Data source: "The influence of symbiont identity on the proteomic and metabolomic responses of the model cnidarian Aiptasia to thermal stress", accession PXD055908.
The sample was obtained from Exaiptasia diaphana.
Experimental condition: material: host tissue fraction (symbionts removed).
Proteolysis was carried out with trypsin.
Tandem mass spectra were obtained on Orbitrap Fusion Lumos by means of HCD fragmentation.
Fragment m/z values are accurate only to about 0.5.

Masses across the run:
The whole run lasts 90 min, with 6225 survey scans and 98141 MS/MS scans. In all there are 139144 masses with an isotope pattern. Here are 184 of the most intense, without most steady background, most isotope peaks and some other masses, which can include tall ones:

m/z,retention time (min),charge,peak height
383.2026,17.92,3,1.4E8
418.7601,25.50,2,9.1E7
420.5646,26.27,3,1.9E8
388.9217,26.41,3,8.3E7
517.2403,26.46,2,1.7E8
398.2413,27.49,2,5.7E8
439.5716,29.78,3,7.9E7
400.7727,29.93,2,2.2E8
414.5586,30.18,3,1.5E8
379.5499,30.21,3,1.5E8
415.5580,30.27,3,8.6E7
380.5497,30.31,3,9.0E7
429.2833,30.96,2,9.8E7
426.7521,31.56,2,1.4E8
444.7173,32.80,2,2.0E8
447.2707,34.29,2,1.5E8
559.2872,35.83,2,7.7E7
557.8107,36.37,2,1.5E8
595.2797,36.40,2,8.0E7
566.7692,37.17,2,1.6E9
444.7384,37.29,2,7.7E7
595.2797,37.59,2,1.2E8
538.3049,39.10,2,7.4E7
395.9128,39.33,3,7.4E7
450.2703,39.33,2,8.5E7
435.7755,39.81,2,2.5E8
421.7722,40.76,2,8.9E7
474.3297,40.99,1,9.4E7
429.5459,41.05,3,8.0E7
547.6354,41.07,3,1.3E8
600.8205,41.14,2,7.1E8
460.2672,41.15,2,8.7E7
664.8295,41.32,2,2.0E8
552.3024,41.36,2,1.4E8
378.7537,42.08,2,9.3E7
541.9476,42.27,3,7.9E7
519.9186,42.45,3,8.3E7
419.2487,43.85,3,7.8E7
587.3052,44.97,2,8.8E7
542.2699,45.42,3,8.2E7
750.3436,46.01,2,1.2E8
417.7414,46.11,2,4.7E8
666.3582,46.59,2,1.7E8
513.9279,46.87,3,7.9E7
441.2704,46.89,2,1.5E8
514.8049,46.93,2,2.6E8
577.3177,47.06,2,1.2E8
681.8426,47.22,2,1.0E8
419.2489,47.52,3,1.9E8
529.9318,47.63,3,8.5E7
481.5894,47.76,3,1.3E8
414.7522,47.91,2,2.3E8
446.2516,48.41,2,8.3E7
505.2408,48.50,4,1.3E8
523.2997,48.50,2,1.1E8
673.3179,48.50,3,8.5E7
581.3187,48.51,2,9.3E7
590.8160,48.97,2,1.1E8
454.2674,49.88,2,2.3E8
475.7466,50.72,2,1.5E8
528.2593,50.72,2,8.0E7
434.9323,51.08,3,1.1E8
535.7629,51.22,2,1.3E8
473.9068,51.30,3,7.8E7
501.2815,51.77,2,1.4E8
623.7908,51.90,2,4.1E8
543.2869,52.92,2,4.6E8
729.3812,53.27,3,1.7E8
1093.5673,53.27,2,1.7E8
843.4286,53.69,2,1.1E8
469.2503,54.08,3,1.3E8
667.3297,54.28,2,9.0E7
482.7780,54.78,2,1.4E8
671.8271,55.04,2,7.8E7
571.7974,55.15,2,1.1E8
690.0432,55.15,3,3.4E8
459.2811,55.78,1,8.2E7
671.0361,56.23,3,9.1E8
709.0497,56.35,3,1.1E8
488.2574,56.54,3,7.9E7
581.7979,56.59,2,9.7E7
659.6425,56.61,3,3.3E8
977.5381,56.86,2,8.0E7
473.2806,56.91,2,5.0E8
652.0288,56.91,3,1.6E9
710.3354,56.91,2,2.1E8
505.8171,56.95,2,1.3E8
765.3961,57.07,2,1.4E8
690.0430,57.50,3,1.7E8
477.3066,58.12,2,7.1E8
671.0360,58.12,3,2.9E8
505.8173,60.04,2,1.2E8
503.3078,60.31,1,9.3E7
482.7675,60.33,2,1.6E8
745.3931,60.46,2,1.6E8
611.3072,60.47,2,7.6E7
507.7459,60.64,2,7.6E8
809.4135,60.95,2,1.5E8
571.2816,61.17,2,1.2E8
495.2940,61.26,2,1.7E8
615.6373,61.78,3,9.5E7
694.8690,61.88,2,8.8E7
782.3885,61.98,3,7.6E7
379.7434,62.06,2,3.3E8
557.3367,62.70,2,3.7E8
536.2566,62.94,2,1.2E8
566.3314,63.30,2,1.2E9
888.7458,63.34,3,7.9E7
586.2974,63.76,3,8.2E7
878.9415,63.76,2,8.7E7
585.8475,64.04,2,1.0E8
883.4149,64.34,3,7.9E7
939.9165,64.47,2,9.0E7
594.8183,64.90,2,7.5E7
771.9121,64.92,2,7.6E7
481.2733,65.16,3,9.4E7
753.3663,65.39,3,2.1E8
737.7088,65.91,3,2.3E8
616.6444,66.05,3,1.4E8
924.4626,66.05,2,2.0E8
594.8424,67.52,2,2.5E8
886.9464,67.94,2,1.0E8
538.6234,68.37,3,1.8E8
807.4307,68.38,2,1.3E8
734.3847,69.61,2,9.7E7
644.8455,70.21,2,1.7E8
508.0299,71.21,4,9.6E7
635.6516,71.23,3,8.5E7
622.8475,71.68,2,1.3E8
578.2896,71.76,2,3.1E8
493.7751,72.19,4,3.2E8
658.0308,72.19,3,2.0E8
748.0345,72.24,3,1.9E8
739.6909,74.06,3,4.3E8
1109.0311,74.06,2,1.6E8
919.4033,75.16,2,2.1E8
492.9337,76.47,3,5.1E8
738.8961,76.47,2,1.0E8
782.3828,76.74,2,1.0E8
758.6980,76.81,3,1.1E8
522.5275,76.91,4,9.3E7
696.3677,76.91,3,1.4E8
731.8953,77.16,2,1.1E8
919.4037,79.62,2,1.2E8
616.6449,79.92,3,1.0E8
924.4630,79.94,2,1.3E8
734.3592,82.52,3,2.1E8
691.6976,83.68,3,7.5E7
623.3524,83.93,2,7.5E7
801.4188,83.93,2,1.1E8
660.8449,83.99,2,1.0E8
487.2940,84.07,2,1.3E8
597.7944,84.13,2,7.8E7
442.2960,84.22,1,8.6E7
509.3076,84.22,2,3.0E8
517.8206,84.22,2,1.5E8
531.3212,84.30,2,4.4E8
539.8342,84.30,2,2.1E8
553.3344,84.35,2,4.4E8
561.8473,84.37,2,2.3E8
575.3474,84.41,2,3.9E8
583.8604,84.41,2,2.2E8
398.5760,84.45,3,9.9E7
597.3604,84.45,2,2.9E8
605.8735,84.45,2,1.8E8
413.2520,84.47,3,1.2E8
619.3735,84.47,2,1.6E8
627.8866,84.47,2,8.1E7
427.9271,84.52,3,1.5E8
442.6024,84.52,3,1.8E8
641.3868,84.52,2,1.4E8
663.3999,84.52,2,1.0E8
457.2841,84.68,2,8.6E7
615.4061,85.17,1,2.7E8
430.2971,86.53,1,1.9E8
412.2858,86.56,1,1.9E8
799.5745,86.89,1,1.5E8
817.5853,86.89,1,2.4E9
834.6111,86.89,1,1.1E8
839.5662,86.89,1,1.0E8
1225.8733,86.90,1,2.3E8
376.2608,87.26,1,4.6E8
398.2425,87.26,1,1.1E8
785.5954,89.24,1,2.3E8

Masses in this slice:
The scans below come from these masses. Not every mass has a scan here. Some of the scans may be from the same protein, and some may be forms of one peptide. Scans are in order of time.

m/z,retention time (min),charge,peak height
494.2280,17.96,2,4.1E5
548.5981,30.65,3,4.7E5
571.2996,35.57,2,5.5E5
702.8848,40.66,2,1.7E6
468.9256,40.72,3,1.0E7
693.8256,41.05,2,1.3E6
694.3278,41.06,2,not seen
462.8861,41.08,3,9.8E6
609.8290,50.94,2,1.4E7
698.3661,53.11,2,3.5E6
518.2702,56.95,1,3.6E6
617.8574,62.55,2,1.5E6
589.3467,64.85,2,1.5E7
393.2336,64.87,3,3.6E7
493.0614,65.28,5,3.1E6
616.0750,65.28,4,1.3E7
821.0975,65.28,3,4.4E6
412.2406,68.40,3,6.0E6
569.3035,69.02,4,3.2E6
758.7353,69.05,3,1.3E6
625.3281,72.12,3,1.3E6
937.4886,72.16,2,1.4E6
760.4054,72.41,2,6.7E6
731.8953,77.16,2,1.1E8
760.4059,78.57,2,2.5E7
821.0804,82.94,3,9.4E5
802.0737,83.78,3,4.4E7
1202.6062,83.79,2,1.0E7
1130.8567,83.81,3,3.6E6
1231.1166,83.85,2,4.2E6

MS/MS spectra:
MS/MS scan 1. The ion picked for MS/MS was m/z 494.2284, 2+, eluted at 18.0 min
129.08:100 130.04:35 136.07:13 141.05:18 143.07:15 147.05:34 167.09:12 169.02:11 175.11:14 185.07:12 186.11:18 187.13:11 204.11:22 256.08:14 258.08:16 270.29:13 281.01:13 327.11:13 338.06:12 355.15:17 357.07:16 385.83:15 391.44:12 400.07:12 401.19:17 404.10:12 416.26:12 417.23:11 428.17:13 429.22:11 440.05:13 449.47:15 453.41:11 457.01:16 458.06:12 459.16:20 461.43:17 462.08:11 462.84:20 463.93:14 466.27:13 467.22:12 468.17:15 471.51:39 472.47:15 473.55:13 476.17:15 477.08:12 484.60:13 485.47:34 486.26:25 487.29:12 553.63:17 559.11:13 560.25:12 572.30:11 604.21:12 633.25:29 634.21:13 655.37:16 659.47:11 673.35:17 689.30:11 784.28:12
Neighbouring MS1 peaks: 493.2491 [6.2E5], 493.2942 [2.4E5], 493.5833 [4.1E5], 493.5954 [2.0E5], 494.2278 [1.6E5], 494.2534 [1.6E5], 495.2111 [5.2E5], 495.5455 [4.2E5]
Suggested sequence: [Carbamidomethyl]-C[Carbamidomethyl]HFGPQGK, 0.55; alternatively C[Carbamidomethyl]H[Carbamidomethyl]FGPQGK, 0.35
These differ only in where the modification sits.
Source protein: Myosin heavy chain (A0A913XA98)
Fragment ions (top candidate):
y1 147.05
y2 204.11
y4 429.22
y5 486.26
y6 633.25
y7²⁺ 385.83
b2 355.15
b4 559.11
b6 784.28
y1-H2O 129.08
y2-H2O 186.11
a2 327.11
precursor-H2O²⁺ 485.47
y6+i 634.21

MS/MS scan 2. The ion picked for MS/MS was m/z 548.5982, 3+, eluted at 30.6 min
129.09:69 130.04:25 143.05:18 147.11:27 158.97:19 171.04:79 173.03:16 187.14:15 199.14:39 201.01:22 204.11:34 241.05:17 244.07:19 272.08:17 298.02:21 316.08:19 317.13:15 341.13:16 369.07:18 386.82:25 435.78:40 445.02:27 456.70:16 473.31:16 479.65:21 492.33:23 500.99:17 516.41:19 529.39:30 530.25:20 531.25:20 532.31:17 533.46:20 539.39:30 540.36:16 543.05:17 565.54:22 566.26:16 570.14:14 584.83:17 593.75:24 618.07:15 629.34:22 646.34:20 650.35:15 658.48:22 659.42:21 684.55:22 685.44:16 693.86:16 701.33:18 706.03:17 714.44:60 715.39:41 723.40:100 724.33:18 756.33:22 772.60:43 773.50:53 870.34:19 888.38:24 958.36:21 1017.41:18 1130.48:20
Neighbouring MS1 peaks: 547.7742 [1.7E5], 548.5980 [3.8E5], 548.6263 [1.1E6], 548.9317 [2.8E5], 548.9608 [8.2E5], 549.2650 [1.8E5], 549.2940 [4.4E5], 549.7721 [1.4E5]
Suggested sequence: EEQAEVAD[Carbamidomethyl]PKDLDK, 0.55; alternatively EEQAEVADPKD[Carbamidomethyl]LDK, 0.15
These differ only in where the modification sits.
Source protein: Myosin heavy chain (A0A913XA98), if the peptide is right
Fragment ions (top candidate):
y1 147.11
y8 958.36
y8²⁺ 479.65
y9²⁺ 529.39
y10²⁺ 593.75
y11²⁺ 629.34
y1-H2O 129.09
y2-H2O 244.07
y4-NH3 473.31
b2-H2O 241.05
b3-H2O 369.07
b5-NH3 570.14

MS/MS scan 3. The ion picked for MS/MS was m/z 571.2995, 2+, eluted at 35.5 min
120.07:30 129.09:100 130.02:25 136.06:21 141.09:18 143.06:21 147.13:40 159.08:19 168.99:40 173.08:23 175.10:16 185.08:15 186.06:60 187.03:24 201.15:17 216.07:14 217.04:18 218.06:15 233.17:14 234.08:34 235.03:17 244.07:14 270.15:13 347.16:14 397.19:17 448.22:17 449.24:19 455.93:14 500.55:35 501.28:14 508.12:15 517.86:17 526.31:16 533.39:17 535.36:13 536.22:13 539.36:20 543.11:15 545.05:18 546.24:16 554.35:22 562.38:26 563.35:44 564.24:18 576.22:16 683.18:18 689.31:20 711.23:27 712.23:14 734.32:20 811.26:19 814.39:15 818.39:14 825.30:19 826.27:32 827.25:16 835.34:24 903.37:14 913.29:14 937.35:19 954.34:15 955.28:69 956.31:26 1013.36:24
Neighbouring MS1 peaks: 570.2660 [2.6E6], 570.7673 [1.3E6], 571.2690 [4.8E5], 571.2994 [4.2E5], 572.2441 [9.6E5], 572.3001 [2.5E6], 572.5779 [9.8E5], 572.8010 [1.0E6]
Suggested sequence: KDE[Carbamidomethyl]YAFLAK, 0.20; alternatively [Carbamidomethyl]-KDEYAFLAK, 0.10; alternatively K[Carbamidomethyl]DEYAFLAK, 0.10
These differ only in where the modification sits.
Source protein: Myosin heavy chain (A0A913XA98), if the peptide is right
Fragment ions (top candidate):
y1 147.13
y8 1013.36
b2 244.07
b6 811.26
y1-H2O 129.09
b4-NH3 576.22
a2 216.07
precursor-H2O²⁺ 562.38
Imm-F 120.07
Imm-Y 136.06

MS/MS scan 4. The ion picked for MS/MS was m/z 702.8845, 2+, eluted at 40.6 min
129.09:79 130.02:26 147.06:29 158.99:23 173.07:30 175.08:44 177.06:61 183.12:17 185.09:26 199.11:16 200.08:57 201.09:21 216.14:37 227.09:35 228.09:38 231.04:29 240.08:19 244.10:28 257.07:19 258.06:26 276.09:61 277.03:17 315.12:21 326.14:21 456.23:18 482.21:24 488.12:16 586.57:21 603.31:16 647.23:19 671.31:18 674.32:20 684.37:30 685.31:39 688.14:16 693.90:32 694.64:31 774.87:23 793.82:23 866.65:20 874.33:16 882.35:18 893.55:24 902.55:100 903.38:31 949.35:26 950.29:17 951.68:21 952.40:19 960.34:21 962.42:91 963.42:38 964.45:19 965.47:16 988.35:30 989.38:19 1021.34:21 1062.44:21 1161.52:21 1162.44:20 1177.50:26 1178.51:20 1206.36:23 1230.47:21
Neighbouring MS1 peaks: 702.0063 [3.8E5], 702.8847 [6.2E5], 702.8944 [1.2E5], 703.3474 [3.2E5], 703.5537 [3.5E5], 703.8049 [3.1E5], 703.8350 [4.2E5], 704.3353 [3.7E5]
Suggested sequence: SRVIFQQEIER, 0.99
Source protein: Myosin heavy chain (A0A913XA98)
Fragment ions:
y1 175.08
y5 674.32
y7 949.35
y8 1062.44
y9 1161.52
b2 244.10
b4 456.23
b5 603.31
b8 988.35
b10 1230.47
b2-NH3 227.09
b3-NH3 326.14
a2 216.14
a3 315.12
precursor-H2O²⁺ 693.90
y7+i 950.29
b8+i 989.38

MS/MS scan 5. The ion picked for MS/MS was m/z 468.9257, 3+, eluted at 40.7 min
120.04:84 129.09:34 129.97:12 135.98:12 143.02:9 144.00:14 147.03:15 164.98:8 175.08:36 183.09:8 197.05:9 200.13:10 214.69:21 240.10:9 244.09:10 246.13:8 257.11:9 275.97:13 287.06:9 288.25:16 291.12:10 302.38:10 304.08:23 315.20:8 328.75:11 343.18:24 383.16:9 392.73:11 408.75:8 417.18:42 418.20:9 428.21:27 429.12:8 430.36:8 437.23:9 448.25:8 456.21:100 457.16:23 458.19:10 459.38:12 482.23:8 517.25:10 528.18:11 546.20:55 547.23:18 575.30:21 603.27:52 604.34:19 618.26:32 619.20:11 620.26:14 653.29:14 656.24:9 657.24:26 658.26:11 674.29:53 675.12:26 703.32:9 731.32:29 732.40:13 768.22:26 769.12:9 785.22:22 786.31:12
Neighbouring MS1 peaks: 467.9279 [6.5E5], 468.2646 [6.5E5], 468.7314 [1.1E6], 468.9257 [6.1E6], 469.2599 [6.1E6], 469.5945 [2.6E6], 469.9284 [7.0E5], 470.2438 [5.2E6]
Same neutral mass as scan 4, at another charge and at about the same time. The peaks in common include that scan's b2, b4, b5, y1 and y5.
Suggested sequence: SRVIFQQEIER, 0.99
Source protein: Myosin heavy chain (A0A913XA98)
Fragment ions:
y1 175.08
y2 304.08
y3 417.18
y4 546.20
y5 674.29
b2 244.09
b3 343.18
b4 456.21
b5 603.27
b5²⁺ 302.38
b6 731.32
y2-NH3 287.06
y4-H2O 528.18
a3 315.20
a4 428.21
Imm-F 120.04
y3+i 418.20
b4+i 457.16
y4+i 547.23
b5+i 604.34
y5+i 675.12
b6+i 732.40

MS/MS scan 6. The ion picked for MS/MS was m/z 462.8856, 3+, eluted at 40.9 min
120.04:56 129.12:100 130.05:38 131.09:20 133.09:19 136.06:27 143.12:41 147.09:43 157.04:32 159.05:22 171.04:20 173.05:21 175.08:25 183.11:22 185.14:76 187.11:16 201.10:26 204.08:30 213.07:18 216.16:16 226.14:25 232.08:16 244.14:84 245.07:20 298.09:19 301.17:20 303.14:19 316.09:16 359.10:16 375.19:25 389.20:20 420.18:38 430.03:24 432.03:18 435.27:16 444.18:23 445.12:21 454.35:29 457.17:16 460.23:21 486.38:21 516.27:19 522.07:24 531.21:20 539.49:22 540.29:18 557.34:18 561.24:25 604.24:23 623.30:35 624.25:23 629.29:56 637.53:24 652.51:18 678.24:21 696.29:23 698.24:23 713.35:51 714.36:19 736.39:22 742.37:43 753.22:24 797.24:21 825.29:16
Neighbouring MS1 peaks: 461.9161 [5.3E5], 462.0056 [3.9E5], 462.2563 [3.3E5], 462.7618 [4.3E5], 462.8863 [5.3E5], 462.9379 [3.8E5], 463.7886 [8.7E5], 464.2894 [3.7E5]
Suggested sequence: IC[Carbamidomethyl]AAC[Carbamidomethyl]LHWGNGK, 0.90
Source protein: Myosin heavy chain (A0A913XA98)
Fragment ions:
y1 147.09
y2 204.08
y4 375.19
y5 561.24
y6 698.24
y8²⁺ 486.38
y9²⁺ 522.07
y10²⁺ 557.34
y11²⁺ 637.53
y1-H2O 129.12
y2-NH3 187.11
y3-NH3 301.17
precursor-H2O³⁺ 457.17
Imm-W 159.05

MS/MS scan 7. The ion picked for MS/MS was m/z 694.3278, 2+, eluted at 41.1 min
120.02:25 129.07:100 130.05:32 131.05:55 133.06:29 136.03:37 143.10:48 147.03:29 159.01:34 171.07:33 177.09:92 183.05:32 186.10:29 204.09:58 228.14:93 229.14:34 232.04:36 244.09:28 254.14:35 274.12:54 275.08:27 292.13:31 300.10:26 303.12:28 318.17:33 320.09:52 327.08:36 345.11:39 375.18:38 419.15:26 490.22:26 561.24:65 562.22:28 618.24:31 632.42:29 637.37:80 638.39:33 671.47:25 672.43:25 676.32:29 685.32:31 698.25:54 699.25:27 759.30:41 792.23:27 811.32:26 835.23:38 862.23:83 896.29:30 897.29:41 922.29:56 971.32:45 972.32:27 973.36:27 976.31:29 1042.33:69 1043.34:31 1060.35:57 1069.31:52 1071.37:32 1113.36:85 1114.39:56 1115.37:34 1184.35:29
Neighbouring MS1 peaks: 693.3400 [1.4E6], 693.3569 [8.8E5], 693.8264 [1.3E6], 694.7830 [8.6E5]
Suggested sequence: IC[Carbamidomethyl]AAC[Carbamidomethyl]LHWGNGK via the M+1 peak, 0.99
Source protein: Myosin heavy chain (A0A913XA98)
Fragment ions:
y1 147.03
y2 204.09
y3 318.17
y4 375.18
y5 561.24
y6 698.25
y7 811.32
y8 971.32
y9 1042.33
y10 1113.36
y11²⁺ 637.37
b2 274.12
b3 345.11
b9 1069.31
y1-H2O 129.07
y2-H2O 186.10
y3-H2O 300.10
b3-H2O 327.08
Imm-W 159.01
y5+i 562.22
y6+i 699.25
y8+i 972.32
y9+i 1043.34
y10+i 1114.39

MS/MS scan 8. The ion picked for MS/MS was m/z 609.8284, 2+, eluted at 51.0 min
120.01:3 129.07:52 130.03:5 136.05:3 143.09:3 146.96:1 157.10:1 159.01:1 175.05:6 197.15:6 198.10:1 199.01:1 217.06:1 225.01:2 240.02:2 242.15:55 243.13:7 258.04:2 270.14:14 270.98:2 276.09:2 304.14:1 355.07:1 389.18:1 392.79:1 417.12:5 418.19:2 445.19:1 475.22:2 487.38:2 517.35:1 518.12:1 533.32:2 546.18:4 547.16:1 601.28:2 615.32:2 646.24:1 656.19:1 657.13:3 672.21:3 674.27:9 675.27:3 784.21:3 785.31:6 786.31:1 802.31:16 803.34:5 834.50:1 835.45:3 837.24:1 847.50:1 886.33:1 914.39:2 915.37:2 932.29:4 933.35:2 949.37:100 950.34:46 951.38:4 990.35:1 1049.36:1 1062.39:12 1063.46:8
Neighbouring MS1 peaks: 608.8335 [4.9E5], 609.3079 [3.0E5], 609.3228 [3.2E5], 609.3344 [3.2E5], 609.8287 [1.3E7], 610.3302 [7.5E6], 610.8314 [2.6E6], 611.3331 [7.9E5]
Relative to scan 4, this peptide measures about 186.11 Da lighter. Recurring here: that scan's y1, y5, y7 and y8. Shifted by that mass: that scan's b4 to 270.14 (b2 here).
Suggested sequence: [Carbamidomethyl]-VIFQQEIER, 0.85
Source protein: Myosin heavy chain (A0A913XA98)
Fragment ions:
y1 175.05
y4 546.18
y5 674.27
y7 949.37
y8 1062.39
b2 270.14
y7-NH3 932.29
a1 129.07
a2 242.15
y6 or b6 802.31
Imm-F 120.01
y4+i 547.16
y5+i 675.27
y7-NH3+i 933.35
y7+i 950.34
y8+i 1063.46

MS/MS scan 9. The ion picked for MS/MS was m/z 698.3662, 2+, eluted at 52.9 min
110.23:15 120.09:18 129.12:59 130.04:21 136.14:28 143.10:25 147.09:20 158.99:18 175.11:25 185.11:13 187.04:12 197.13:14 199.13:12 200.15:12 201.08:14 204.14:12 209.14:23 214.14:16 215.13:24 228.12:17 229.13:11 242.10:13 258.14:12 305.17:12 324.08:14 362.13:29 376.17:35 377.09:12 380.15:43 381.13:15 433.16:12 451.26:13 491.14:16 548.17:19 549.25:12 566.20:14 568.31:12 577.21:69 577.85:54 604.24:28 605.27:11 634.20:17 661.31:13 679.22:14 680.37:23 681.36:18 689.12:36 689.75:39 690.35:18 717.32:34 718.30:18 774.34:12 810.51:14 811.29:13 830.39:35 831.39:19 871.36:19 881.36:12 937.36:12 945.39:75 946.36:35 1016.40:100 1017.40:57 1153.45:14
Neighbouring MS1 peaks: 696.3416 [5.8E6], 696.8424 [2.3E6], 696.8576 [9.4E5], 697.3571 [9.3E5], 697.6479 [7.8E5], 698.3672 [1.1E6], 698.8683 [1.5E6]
Suggested sequence: ELHADLLLDSNR, 0.99
Source protein: Myosin heavy chain (A0A913XA98)
Fragment ions:
y1 175.11
y3 376.17
y4 491.14
y5 604.24
y6 717.32
y7 830.39
y8 945.39
y9 1016.40
y10 1153.45
y10²⁺ 577.21
b3 380.15
b4 451.26
b5 566.20
b6 679.22
b3-H2O 362.13
b4-H2O 433.16
b5-H2O 548.17
b6-H2O 661.31
b7-H2O 774.34
a2 215.13
precursor-H2O²⁺ 689.12
y3+i 377.09
b3+i 381.13
y5+i 605.27
y6+i 718.30
y7+i 831.39
y8+i 946.36
y9+i 1017.40

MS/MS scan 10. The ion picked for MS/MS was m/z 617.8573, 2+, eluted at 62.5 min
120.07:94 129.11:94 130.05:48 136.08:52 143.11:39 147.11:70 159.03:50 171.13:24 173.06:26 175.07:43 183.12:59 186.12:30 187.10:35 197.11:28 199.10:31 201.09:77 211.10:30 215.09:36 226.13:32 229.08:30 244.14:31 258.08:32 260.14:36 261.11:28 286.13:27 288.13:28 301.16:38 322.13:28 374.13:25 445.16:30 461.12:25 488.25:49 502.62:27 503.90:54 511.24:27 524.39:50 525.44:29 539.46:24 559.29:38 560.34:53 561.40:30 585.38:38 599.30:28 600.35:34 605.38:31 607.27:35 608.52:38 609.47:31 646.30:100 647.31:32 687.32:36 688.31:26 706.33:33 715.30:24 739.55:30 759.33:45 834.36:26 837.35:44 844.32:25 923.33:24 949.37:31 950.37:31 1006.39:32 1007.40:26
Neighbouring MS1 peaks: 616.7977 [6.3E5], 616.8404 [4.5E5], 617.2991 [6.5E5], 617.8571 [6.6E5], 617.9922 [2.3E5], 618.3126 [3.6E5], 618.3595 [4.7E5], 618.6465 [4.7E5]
Suggested sequence: DLD[Carbamidomethyl]KVSFLLK, 0.70
Source protein: Myosin heavy chain (A0A913XA98), if the peptide is right
Fragment ions:
y1 147.11
y2 260.14
y5 607.27
y6 706.33
y8 1006.39
y8²⁺ 503.90
y9²⁺ 560.34
b2 229.08
b6 715.30
y1-H2O 129.11
b2-H2O 211.10
b4-H2O 511.24
b7-H2O 844.32
a2 201.09
y7 or a7 834.36
Imm-F 120.07
y8+i 1007.40

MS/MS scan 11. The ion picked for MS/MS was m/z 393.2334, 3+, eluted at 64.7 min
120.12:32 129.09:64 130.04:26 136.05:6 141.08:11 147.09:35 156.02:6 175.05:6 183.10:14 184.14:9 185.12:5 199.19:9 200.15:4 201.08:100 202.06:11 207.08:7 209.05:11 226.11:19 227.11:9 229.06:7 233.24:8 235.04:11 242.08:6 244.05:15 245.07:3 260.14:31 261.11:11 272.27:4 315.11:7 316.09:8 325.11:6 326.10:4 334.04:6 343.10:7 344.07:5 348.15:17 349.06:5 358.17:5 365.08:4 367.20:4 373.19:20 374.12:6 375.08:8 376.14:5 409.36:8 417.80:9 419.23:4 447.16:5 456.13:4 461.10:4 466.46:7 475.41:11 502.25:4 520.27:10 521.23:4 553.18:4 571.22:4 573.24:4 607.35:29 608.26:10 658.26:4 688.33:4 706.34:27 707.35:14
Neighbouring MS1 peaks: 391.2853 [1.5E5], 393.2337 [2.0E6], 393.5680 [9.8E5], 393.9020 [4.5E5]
Suggested sequence: DLDKVSFLLK, 0.99
Source protein: Myosin heavy chain (A0A913XA98)
Fragment ions:
y1 147.09
y2 260.14
y3 373.19
y4 520.27
y5 607.35
y6 706.34
y7²⁺ 417.80
y8²⁺ 475.41
b2 229.06
b5 571.22
b6 658.26
y1-H2O 129.09
y2-H2O 242.08
y4-H2O 502.25
a2 201.08
a3 316.09
Imm-F 120.12
y3+i 374.12
y4+i 521.23
y5+i 608.26
y6+i 707.35

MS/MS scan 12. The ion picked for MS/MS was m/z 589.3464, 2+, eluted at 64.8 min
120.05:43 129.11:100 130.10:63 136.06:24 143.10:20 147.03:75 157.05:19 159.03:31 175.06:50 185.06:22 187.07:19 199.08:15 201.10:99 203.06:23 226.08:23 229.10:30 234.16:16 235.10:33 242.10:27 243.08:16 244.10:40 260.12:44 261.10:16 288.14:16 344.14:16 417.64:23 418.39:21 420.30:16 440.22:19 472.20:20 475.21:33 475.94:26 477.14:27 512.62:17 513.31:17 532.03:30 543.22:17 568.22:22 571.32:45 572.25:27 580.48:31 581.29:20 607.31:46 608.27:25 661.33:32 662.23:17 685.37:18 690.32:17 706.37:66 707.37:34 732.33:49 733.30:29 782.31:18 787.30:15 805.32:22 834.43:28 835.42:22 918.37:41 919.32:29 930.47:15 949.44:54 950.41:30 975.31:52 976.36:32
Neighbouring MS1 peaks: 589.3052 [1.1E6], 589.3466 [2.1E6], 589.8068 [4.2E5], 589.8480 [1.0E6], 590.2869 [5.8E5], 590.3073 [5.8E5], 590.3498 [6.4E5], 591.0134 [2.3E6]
The same neutral mass as scan 11, at another charge and at about the same time. Recurring here: that scan's b2, b5, y1, y2, y5, y6 and y8²⁺.
Suggested sequence: DLDKVSFLLK, 0.99
Source protein: Myosin heavy chain (A0A913XA98)
Fragment ions:
y1 147.03
y2 260.12
y5 607.31
y6 706.37
y7 834.43
y8 949.44
y8²⁺ 475.21
y9²⁺ 532.03
b2 229.10
b3 344.14
b4 472.20
b5 571.32
b7 805.32
b8 918.37
y1-H2O 129.11
y2-H2O 242.10
b7-H2O 787.30
a2 201.10
a5 543.22
precursor-H2O²⁺ 580.48
Imm-F 120.05
y6+i 707.37
b8+i 919.32
y8+i 950.41

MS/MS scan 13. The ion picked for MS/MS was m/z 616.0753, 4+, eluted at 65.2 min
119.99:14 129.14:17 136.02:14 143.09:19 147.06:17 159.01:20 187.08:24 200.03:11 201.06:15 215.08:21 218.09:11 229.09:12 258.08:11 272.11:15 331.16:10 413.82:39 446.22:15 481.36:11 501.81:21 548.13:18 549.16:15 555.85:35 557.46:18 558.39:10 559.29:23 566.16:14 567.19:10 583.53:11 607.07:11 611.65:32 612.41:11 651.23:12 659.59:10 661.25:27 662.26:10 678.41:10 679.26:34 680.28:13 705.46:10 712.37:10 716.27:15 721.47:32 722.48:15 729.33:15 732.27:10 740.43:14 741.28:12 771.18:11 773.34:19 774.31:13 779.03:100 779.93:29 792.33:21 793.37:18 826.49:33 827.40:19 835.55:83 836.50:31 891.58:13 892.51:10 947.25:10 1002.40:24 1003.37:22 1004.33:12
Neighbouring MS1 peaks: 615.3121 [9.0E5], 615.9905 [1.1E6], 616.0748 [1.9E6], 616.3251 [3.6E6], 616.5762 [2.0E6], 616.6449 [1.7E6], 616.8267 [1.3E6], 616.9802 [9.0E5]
Suggested sequence: ELHADLLLDSNRKDEYAFLAK, 0.99
Source protein: Myosin heavy chain (A0A913XA98)
Fragment ions:
y1 147.06
y2 218.09
y3 331.16
y6 712.37
y12²⁺ 721.47
y13²⁺ 779.03
y14²⁺ 835.55
b5 566.16
b6 679.26
b7 792.33
y1-H2O 129.14
y14-H2O²⁺ 826.49
b6-H2O 661.25
a2 215.08
Imm-F 119.99
Imm-Y 136.02
b6-H2O+i 662.26
b6+i 680.28

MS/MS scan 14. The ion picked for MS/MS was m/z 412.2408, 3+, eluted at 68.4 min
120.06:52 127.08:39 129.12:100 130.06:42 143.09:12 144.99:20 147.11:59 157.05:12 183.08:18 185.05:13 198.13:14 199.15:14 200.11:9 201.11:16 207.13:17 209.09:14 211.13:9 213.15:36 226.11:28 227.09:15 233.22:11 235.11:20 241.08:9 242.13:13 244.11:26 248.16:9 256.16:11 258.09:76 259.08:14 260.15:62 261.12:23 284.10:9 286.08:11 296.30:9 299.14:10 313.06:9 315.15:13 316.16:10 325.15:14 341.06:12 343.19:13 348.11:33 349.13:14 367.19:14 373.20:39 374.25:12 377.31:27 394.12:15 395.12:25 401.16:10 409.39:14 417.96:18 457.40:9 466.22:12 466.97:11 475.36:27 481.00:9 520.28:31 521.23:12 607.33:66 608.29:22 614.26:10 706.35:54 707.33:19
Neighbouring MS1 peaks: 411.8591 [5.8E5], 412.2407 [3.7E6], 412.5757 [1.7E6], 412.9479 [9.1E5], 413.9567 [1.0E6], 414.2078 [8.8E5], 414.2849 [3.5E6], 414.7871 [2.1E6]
Relative to scan 11, this peptide measures about 57.02 Da heavier. Shared peaks include scan 11's y1, y2, y3, y4, y5, y6, y7²⁺ and y8²⁺. Moved by the same mass: that scan's b2 to 286.08.
Suggested sequence: [Carbamidomethyl]-DLDKVSFLLK, 0.50; alternatively D[Carbamidomethyl]LDKVSFLLK, 0.20
These differ only in where the modification sits.
Source protein: Myosin heavy chain (A0A913XA98), if the peptide is right
Fragment ions (top candidate):
y1 147.11
y2 260.15
y3 373.20
y4 520.28
y5 607.33
y6 706.35
y7²⁺ 417.96
y8²⁺ 475.36
b2 286.08
b3 401.16
y1-H2O 129.12
y2-H2O 242.13
a1 144.99
a2 258.09
Imm-F 120.06
y3+i 374.25
y4+i 521.23
y5+i 608.29
y6+i 707.33

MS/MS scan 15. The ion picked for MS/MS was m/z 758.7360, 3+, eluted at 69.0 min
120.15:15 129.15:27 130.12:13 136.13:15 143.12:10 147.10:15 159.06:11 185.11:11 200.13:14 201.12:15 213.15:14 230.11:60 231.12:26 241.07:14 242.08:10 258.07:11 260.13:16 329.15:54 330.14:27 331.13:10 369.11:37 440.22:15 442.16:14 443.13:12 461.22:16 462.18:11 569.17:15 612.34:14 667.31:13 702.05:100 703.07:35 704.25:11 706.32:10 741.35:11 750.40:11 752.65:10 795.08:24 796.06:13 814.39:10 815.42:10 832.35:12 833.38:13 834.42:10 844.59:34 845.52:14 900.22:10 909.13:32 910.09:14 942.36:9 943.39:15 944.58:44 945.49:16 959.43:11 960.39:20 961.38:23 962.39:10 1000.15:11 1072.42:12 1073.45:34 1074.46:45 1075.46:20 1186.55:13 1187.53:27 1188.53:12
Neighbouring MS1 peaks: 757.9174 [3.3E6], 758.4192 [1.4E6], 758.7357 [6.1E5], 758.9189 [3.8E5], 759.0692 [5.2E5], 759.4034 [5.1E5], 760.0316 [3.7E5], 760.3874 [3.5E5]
Relative to scan 11, this peptide measures about 1096.51 Da heavier. The peaks in common include that scan's y1, y2 and y6.
Suggested sequence: EEQAEVADPKDLDKVSFLLK, 0.99
Source protein: Myosin heavy chain (A0A913XA98)
Fragment ions:
y1 147.10
y2 260.13
y6 706.32
y12²⁺ 702.05
y14²⁺ 795.08
y15²⁺ 844.59
y16²⁺ 909.13
y17²⁺ 944.58
y19²⁺ 1073.45
y1-H2O 129.15
b2-H2O 241.07
b3-H2O 369.11
b4-H2O 440.22
b5-H2O 569.17
Imm-F 120.15

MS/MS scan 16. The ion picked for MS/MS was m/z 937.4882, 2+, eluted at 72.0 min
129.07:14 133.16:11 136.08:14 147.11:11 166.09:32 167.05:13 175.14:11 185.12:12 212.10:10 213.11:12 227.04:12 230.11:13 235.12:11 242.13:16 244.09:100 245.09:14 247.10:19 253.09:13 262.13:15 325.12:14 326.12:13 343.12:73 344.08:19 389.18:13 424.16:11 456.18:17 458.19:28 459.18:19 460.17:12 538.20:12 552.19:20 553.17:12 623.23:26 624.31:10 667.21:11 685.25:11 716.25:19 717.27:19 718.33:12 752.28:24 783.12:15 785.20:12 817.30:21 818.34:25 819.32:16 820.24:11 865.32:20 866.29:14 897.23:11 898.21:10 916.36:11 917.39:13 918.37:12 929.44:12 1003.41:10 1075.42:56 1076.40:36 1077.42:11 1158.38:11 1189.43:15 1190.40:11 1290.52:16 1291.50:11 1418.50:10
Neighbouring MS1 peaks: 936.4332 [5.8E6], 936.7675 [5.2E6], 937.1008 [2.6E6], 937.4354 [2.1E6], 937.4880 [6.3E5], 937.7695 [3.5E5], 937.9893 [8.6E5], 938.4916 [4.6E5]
Suggested sequence: DQVIQTNPILEAYGNAK, 0.99
Source protein: Myosin heavy chain (A0A913XA98)
Fragment ions:
y1 147.11
y4 389.18
y5 552.19
y6 623.23
y7 752.28
y8 865.32
y10 1075.42
y10²⁺ 538.20
y11 1189.43
y12 1290.52
y13 1418.50
b2 244.09
b3 343.12
b4 456.18
b6 685.25
y1-H2O 129.07
b2-NH3 227.04
b3-H2O 325.12
b6-H2O 667.21
Imm-Y 136.08
y6+i 624.31
y8+i 866.29
y10+i 1076.40
y11+i 1190.40
y12+i 1291.50

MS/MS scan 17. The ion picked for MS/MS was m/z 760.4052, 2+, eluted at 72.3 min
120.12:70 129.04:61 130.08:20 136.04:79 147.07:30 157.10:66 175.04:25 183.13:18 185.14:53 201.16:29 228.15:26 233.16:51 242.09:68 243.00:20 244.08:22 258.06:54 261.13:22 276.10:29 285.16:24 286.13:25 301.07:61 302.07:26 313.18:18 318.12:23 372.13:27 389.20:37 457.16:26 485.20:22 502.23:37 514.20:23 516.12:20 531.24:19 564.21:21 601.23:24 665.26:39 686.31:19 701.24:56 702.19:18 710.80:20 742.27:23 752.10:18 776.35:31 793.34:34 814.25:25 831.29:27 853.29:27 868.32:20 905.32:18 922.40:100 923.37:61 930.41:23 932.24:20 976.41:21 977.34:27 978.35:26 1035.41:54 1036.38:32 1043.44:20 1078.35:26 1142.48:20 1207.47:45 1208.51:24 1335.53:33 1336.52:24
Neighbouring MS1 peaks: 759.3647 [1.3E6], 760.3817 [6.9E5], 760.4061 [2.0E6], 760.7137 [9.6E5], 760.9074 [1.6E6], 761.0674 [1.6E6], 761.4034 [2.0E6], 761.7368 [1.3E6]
Suggested sequence: LAGAD[Carbamidomethyl]IEQYLLEK, 0.90
Source protein: Myosin heavy chain (A0A913XA98)
Fragment ions:
y1 147.07
y2 276.10
y3 389.20
y4 502.23
y5 665.26
y6 793.34
y7 922.40
y8 1035.41
y9 1207.47
y11 1335.53
b2 185.14
b3 242.09
b4 313.18
b5 485.20
y1-H2O 129.04
y2-H2O 258.06
y3-NH3 372.13
y6-NH3 776.35
a2 157.10
a4 285.16
a5 457.16
Imm-Y 136.04
y7+i 923.37
y8+i 1036.38
y9+i 1208.51
y11+i 1336.52

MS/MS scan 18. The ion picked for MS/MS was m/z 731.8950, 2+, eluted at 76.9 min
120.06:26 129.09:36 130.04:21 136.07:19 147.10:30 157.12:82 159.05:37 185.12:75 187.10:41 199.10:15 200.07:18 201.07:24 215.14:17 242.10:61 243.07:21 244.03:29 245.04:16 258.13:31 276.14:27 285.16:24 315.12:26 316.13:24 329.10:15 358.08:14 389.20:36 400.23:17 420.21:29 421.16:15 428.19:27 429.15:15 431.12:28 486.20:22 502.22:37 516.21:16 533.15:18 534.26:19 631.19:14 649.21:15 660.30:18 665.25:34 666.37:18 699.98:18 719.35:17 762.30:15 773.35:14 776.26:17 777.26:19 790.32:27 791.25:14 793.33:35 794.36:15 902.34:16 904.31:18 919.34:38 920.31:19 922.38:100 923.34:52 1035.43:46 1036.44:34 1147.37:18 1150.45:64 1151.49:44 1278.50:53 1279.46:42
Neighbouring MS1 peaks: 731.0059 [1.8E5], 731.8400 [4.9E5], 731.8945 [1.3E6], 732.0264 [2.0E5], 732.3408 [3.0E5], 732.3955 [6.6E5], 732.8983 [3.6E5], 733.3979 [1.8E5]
Relative to scan 17, this peptide measures about 57.02 Da lighter. Shared peaks include that scan's y1, y2, y3, y4, y5, y6, y7 and y8. Moved by the same mass: that scan's b5 to 428.19, y9 to 1150.45, y11 to 1278.50.
Suggested sequence: LAGADIEQYLLEK, 0.99
Source protein: Myosin heavy chain (A0A913XA98)
Fragment ions:
y1 147.10
y2 276.14
y3 389.20
y4 502.22
y5 665.25
y6 793.33
y7 922.38
y8 1035.43
y9 1150.45
y11 1278.50
b2 185.12
b3 242.10
b5 428.19
y1-H2O 129.09
y6-NH3 776.26
y7-H2O 904.31
a2 157.12
a4 285.16
a5 400.23
Imm-Y 136.07
y5+i 666.37
y6+i 794.36
y7+i 923.34
y8+i 1036.44
y9+i 1151.49
y11+i 1279.46

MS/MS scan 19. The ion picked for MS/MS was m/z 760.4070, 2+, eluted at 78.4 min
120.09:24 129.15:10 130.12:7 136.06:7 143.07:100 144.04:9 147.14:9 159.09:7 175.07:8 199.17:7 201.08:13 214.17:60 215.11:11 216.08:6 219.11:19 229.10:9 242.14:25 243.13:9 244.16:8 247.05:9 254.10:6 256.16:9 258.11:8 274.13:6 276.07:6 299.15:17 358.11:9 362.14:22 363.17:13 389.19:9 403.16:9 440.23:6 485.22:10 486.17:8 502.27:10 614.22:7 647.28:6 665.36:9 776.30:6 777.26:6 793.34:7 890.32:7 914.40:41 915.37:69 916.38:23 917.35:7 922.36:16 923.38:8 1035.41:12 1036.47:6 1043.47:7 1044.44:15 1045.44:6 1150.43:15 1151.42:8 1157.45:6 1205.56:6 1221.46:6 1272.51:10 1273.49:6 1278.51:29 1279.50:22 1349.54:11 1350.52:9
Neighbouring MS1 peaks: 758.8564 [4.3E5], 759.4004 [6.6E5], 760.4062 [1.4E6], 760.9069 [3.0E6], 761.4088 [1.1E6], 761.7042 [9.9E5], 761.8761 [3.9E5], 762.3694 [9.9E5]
The same precursor as scan 17, but 6 min later. A modification may sit on another residue here, which would move the fragments between the two sites. Shared peaks include that scan's y1, y2, y3, y4, y5, y6, y7 and y8.
Suggested sequence: [Carbamidomethyl]-LAGADIEQYLLEK, 0.80
Source protein: Myosin heavy chain (A0A913XA98), if the peptide is right
Fragment ions:
y1 147.14
y2 276.07
y3 389.19
y4 502.27
y5 665.36
y6 793.34
y7 922.36
y8 1035.41
y9 1150.43
y10 1221.46
y11 1278.51
y12 1349.54
b2 242.14
b3 299.15
b5 485.22
y1-H2O 129.15
y2-H2O 258.11
y5-H2O 647.28
y6-NH3 776.30
a1 143.07
a2 214.17
Imm-Y 136.06
y7+i 923.38
y8+i 1036.47
y9+i 1151.42
y11+i 1279.50
y12+i 1350.52

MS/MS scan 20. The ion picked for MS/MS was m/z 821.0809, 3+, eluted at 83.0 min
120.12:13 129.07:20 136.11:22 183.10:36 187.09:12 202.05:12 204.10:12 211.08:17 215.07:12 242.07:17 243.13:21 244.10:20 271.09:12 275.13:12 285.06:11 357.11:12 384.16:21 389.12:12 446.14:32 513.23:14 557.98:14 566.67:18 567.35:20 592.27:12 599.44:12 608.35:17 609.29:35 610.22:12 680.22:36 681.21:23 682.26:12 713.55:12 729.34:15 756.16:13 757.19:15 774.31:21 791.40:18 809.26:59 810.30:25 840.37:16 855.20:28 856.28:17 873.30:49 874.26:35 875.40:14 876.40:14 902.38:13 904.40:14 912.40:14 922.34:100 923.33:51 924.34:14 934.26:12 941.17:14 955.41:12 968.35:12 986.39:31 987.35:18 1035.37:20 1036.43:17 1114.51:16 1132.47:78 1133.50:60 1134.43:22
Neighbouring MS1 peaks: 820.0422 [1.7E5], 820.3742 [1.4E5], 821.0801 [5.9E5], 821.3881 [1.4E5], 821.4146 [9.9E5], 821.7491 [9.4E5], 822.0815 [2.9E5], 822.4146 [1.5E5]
Suggested sequence: no reliable match

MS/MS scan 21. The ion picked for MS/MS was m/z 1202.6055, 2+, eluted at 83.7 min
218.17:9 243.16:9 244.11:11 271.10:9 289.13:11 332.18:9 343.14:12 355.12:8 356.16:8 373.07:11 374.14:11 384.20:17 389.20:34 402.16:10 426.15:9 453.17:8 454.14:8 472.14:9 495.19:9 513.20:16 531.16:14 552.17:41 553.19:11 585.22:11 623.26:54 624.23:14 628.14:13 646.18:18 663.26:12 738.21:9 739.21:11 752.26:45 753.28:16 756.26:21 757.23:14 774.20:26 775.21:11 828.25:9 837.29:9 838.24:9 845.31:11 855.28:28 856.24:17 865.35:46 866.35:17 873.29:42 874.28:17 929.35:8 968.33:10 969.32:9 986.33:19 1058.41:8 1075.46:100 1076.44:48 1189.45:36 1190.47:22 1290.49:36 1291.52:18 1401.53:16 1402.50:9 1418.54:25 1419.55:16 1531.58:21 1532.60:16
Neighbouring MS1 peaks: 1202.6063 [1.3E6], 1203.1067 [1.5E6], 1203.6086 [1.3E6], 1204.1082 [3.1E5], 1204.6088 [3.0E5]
Compared with scan 16, this peptide measures about 530.23 Da heavier. The peaks in common include scan 16's y5, y6, y7, y8, y10, y11, y12 and y13. Moved by the same mass: scan 16's b2 to 774.20 (b8 here), b3 to 873.29 (b9 here), b4 to 986.33 (b10 here).
Suggested sequence: SGGSLEDQVIQTNPILEAYGNAK, 0.99
Source protein: Myosin heavy chain (A0A913XA98)
Fragment ions:
y2 218.17
y3 332.18
y4 389.20
y5 552.17
y6 623.26
y7 752.26
y8 865.35
y10 1075.46
y11 1189.45
y12 1290.49
y13 1418.54
y14 1531.58
b4 289.13
b5 402.16
b6 531.16
b7 646.18
b8 774.20
b9 873.29
b10 986.33
b6-H2O 513.20
b7-H2O 628.14
b8-H2O 756.26
b9-H2O 855.28
b10-H2O 968.33
a5 374.14
a9 845.31
y10-NH3 or y19²⁺ 1058.41
y5+i 553.19
y6+i 624.23
y7+i 753.28
b8+i 775.21
y8+i 866.35
b9+i 874.28
y10+i 1076.44
y11+i 1190.47
y12+i 1291.52
y13+i 1419.55
y14+i 1532.60

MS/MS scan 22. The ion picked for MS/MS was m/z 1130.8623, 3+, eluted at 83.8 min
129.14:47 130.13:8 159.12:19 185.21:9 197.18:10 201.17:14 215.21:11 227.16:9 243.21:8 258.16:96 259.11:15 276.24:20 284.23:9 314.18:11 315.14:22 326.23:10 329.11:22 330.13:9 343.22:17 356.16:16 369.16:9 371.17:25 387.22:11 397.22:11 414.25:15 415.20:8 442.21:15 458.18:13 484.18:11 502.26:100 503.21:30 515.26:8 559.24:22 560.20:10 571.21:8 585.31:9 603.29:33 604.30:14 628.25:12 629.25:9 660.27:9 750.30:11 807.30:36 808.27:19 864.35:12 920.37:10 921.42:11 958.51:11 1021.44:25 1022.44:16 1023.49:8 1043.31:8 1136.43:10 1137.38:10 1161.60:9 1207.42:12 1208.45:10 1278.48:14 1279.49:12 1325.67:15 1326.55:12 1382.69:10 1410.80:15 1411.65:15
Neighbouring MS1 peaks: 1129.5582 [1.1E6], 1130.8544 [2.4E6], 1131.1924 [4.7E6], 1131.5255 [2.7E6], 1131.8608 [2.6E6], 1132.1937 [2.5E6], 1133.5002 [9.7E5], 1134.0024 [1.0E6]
Suggested sequence: GAEIAEGIDDVEEFH[Carbamidomethyl]NTEVAADTLGFTPEEK, 0.40; alternatively GAEIAEGIDDVEEFHNTE[Carbamidomethyl]VAADTLGFTPEEK, 0.20
These differ only in where the modification sits.
Source protein: Myosin heavy chain (A0A913XA98), if the peptide is right
Fragment ions (top candidate):
y2 276.24
y4 502.26
y5 603.29
y6 750.30
y7 807.30
y8 920.37
y9 1021.44
y10 1136.43
y11 1207.42
y12 1278.48
y17²⁺ 958.51
y23²⁺ 1325.67
y25²⁺ 1410.80
b2 129.14
b3 258.16
b4 371.17
b5 442.21
b6 571.21
b7 628.25
y3-H2O 387.22
y4-H2O 484.18
y5-H2O 585.31
a4 343.22
a5 414.25
y4+i 503.21
y5+i 604.30
y7+i 808.27
y9+i 1022.44
y11+i 1208.45
y12+i 1279.49

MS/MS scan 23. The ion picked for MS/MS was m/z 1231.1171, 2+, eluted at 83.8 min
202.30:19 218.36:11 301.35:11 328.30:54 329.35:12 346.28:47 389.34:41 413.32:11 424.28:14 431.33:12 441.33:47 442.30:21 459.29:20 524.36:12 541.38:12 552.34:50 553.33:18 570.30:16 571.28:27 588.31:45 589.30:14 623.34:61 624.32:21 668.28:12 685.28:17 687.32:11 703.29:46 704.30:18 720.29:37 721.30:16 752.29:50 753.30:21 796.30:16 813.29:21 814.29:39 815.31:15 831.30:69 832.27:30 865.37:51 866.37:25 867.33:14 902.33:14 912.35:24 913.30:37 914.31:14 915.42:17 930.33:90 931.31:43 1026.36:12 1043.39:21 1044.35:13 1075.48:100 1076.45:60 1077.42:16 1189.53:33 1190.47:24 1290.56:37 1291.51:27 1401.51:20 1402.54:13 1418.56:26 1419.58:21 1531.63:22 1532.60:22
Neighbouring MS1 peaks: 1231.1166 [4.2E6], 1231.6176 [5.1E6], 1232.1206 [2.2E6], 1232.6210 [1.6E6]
Suggested sequence: [Carbamidomethyl]-SGGSLEDQVIQTNPILEAYGNAK, 0.50
Source protein: Myosin heavy chain (A0A913XA98), if the peptide is right
Fragment ions:
y4 389.34
y5 552.34
y6 623.34
y7 752.29
y8 865.37
y10 1075.48
y11 1189.53
y12 1290.56
y13 1418.56
y14 1531.63
b4 346.28
b5 459.29
b6 588.31
b7 703.29
b8 831.30
b9 930.33
b10 1043.39
b6-H2O 570.30
b7-H2O 685.28
b8-H2O 813.29
b8-NH3 814.29
b9-H2O 912.35
b9-NH3 913.30
b10-NH3 1026.36
a9 902.33
y5+i 553.33
b6+i 589.30
y6+i 624.32
b7+i 704.30
y7+i 753.30
b8-NH3+i 815.31
b8+i 832.27
y8+i 866.37
b9-NH3+i 914.31
b9+i 931.31
b10+i 1044.35
y10+i 1076.45
y11+i 1190.47
y12+i 1291.51
y13+i 1419.58
y14+i 1532.60

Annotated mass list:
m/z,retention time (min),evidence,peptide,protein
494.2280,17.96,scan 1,[Carbamidomethyl]-C[Carbamidomethyl]HFGPQGK (site uncertain),Myosin heavy chain (A0A913XA98)
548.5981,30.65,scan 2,EEQAEVAD[Carbamidomethyl]PKDLDK (uncertain),"Myosin heavy chain (A0A913XA98), if the peptide is right"
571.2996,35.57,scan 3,KDE[Carbamidomethyl]YAFLAK (only a guess),"Myosin heavy chain (A0A913XA98), if the peptide is right"
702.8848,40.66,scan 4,SRVIFQQEIER,Myosin heavy chain (A0A913XA98)
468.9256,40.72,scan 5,SRVIFQQEIER,Myosin heavy chain (A0A913XA98)
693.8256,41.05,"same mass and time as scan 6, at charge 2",IC[Carbamidomethyl]AAC[Carbamidomethyl]LHWGNGK,Myosin heavy chain (A0A913XA98)
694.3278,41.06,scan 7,IC[Carbamidomethyl]AAC[Carbamidomethyl]LHWGNGK via the M+1 peak,Myosin heavy chain (A0A913XA98)
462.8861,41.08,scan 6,IC[Carbamidomethyl]AAC[Carbamidomethyl]LHWGNGK,Myosin heavy chain (A0A913XA98)
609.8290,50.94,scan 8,[Carbamidomethyl]-VIFQQEIER,Myosin heavy chain (A0A913XA98)
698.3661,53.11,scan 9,ELHADLLLDSNR,Myosin heavy chain (A0A913XA98)
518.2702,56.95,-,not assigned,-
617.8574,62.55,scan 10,DLD[Carbamidomethyl]KVSFLLK (uncertain),"Myosin heavy chain (A0A913XA98), if the peptide is right"
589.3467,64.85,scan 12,DLDKVSFLLK,Myosin heavy chain (A0A913XA98)
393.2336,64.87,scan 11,DLDKVSFLLK,Myosin heavy chain (A0A913XA98)
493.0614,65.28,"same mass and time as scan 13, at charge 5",ELHADLLLDSNRKDEYAFLAK,Myosin heavy chain (A0A913XA98)
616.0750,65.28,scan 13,ELHADLLLDSNRKDEYAFLAK,Myosin heavy chain (A0A913XA98)
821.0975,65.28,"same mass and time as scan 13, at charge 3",ELHADLLLDSNRKDEYAFLAK,Myosin heavy chain (A0A913XA98)
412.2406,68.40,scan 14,[Carbamidomethyl]-DLDKVSFLLK (uncertain),"Myosin heavy chain (A0A913XA98), if the peptide is right"
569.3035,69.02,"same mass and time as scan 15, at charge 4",EEQAEVADPKDLDKVSFLLK,Myosin heavy chain (A0A913XA98)
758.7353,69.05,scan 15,EEQAEVADPKDLDKVSFLLK,Myosin heavy chain (A0A913XA98)
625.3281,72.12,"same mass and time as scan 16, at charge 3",DQVIQTNPILEAYGNAK,Myosin heavy chain (A0A913XA98)
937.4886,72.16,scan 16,DQVIQTNPILEAYGNAK,Myosin heavy chain (A0A913XA98)
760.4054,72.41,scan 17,LAGAD[Carbamidomethyl]IEQYLLEK,Myosin heavy chain (A0A913XA98)
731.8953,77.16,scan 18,LAGADIEQYLLEK,Myosin heavy chain (A0A913XA98)
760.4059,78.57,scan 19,[Carbamidomethyl]-LAGADIEQYLLEK (uncertain),"Myosin heavy chain (A0A913XA98), if the peptide is right"
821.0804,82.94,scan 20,not assigned,-
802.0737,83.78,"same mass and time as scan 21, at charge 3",SGGSLEDQVIQTNPILEAYGNAK,Myosin heavy chain (A0A913XA98)
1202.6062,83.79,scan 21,SGGSLEDQVIQTNPILEAYGNAK,Myosin heavy chain (A0A913XA98)
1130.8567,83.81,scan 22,GAEIAEGIDDVEEFH[Carbamidomethyl]NTEVAADTLGFTPEEK (only a guess),"Myosin heavy chain (A0A913XA98), if the peptide is right"
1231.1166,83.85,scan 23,[Carbamidomethyl]-SGGSLEDQVIQTNPILEAYGNAK (only a guess),"Myosin heavy chain (A0A913XA98), if the peptide is right"

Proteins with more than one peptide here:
- Scans 1, 4, 5, 6, 7, 8, 9, 11, 12, 13, 15, 16, 17, 18 and 21: 11 peptides of Myosin heavy chain (A0A913XA98). These scans cover residues 204-226, 242-273, 288-308, 345-356 and 363-382 of its 1944 residues. Scans 2, 3, 10, 14, 19, 22 and 23 may belong here too.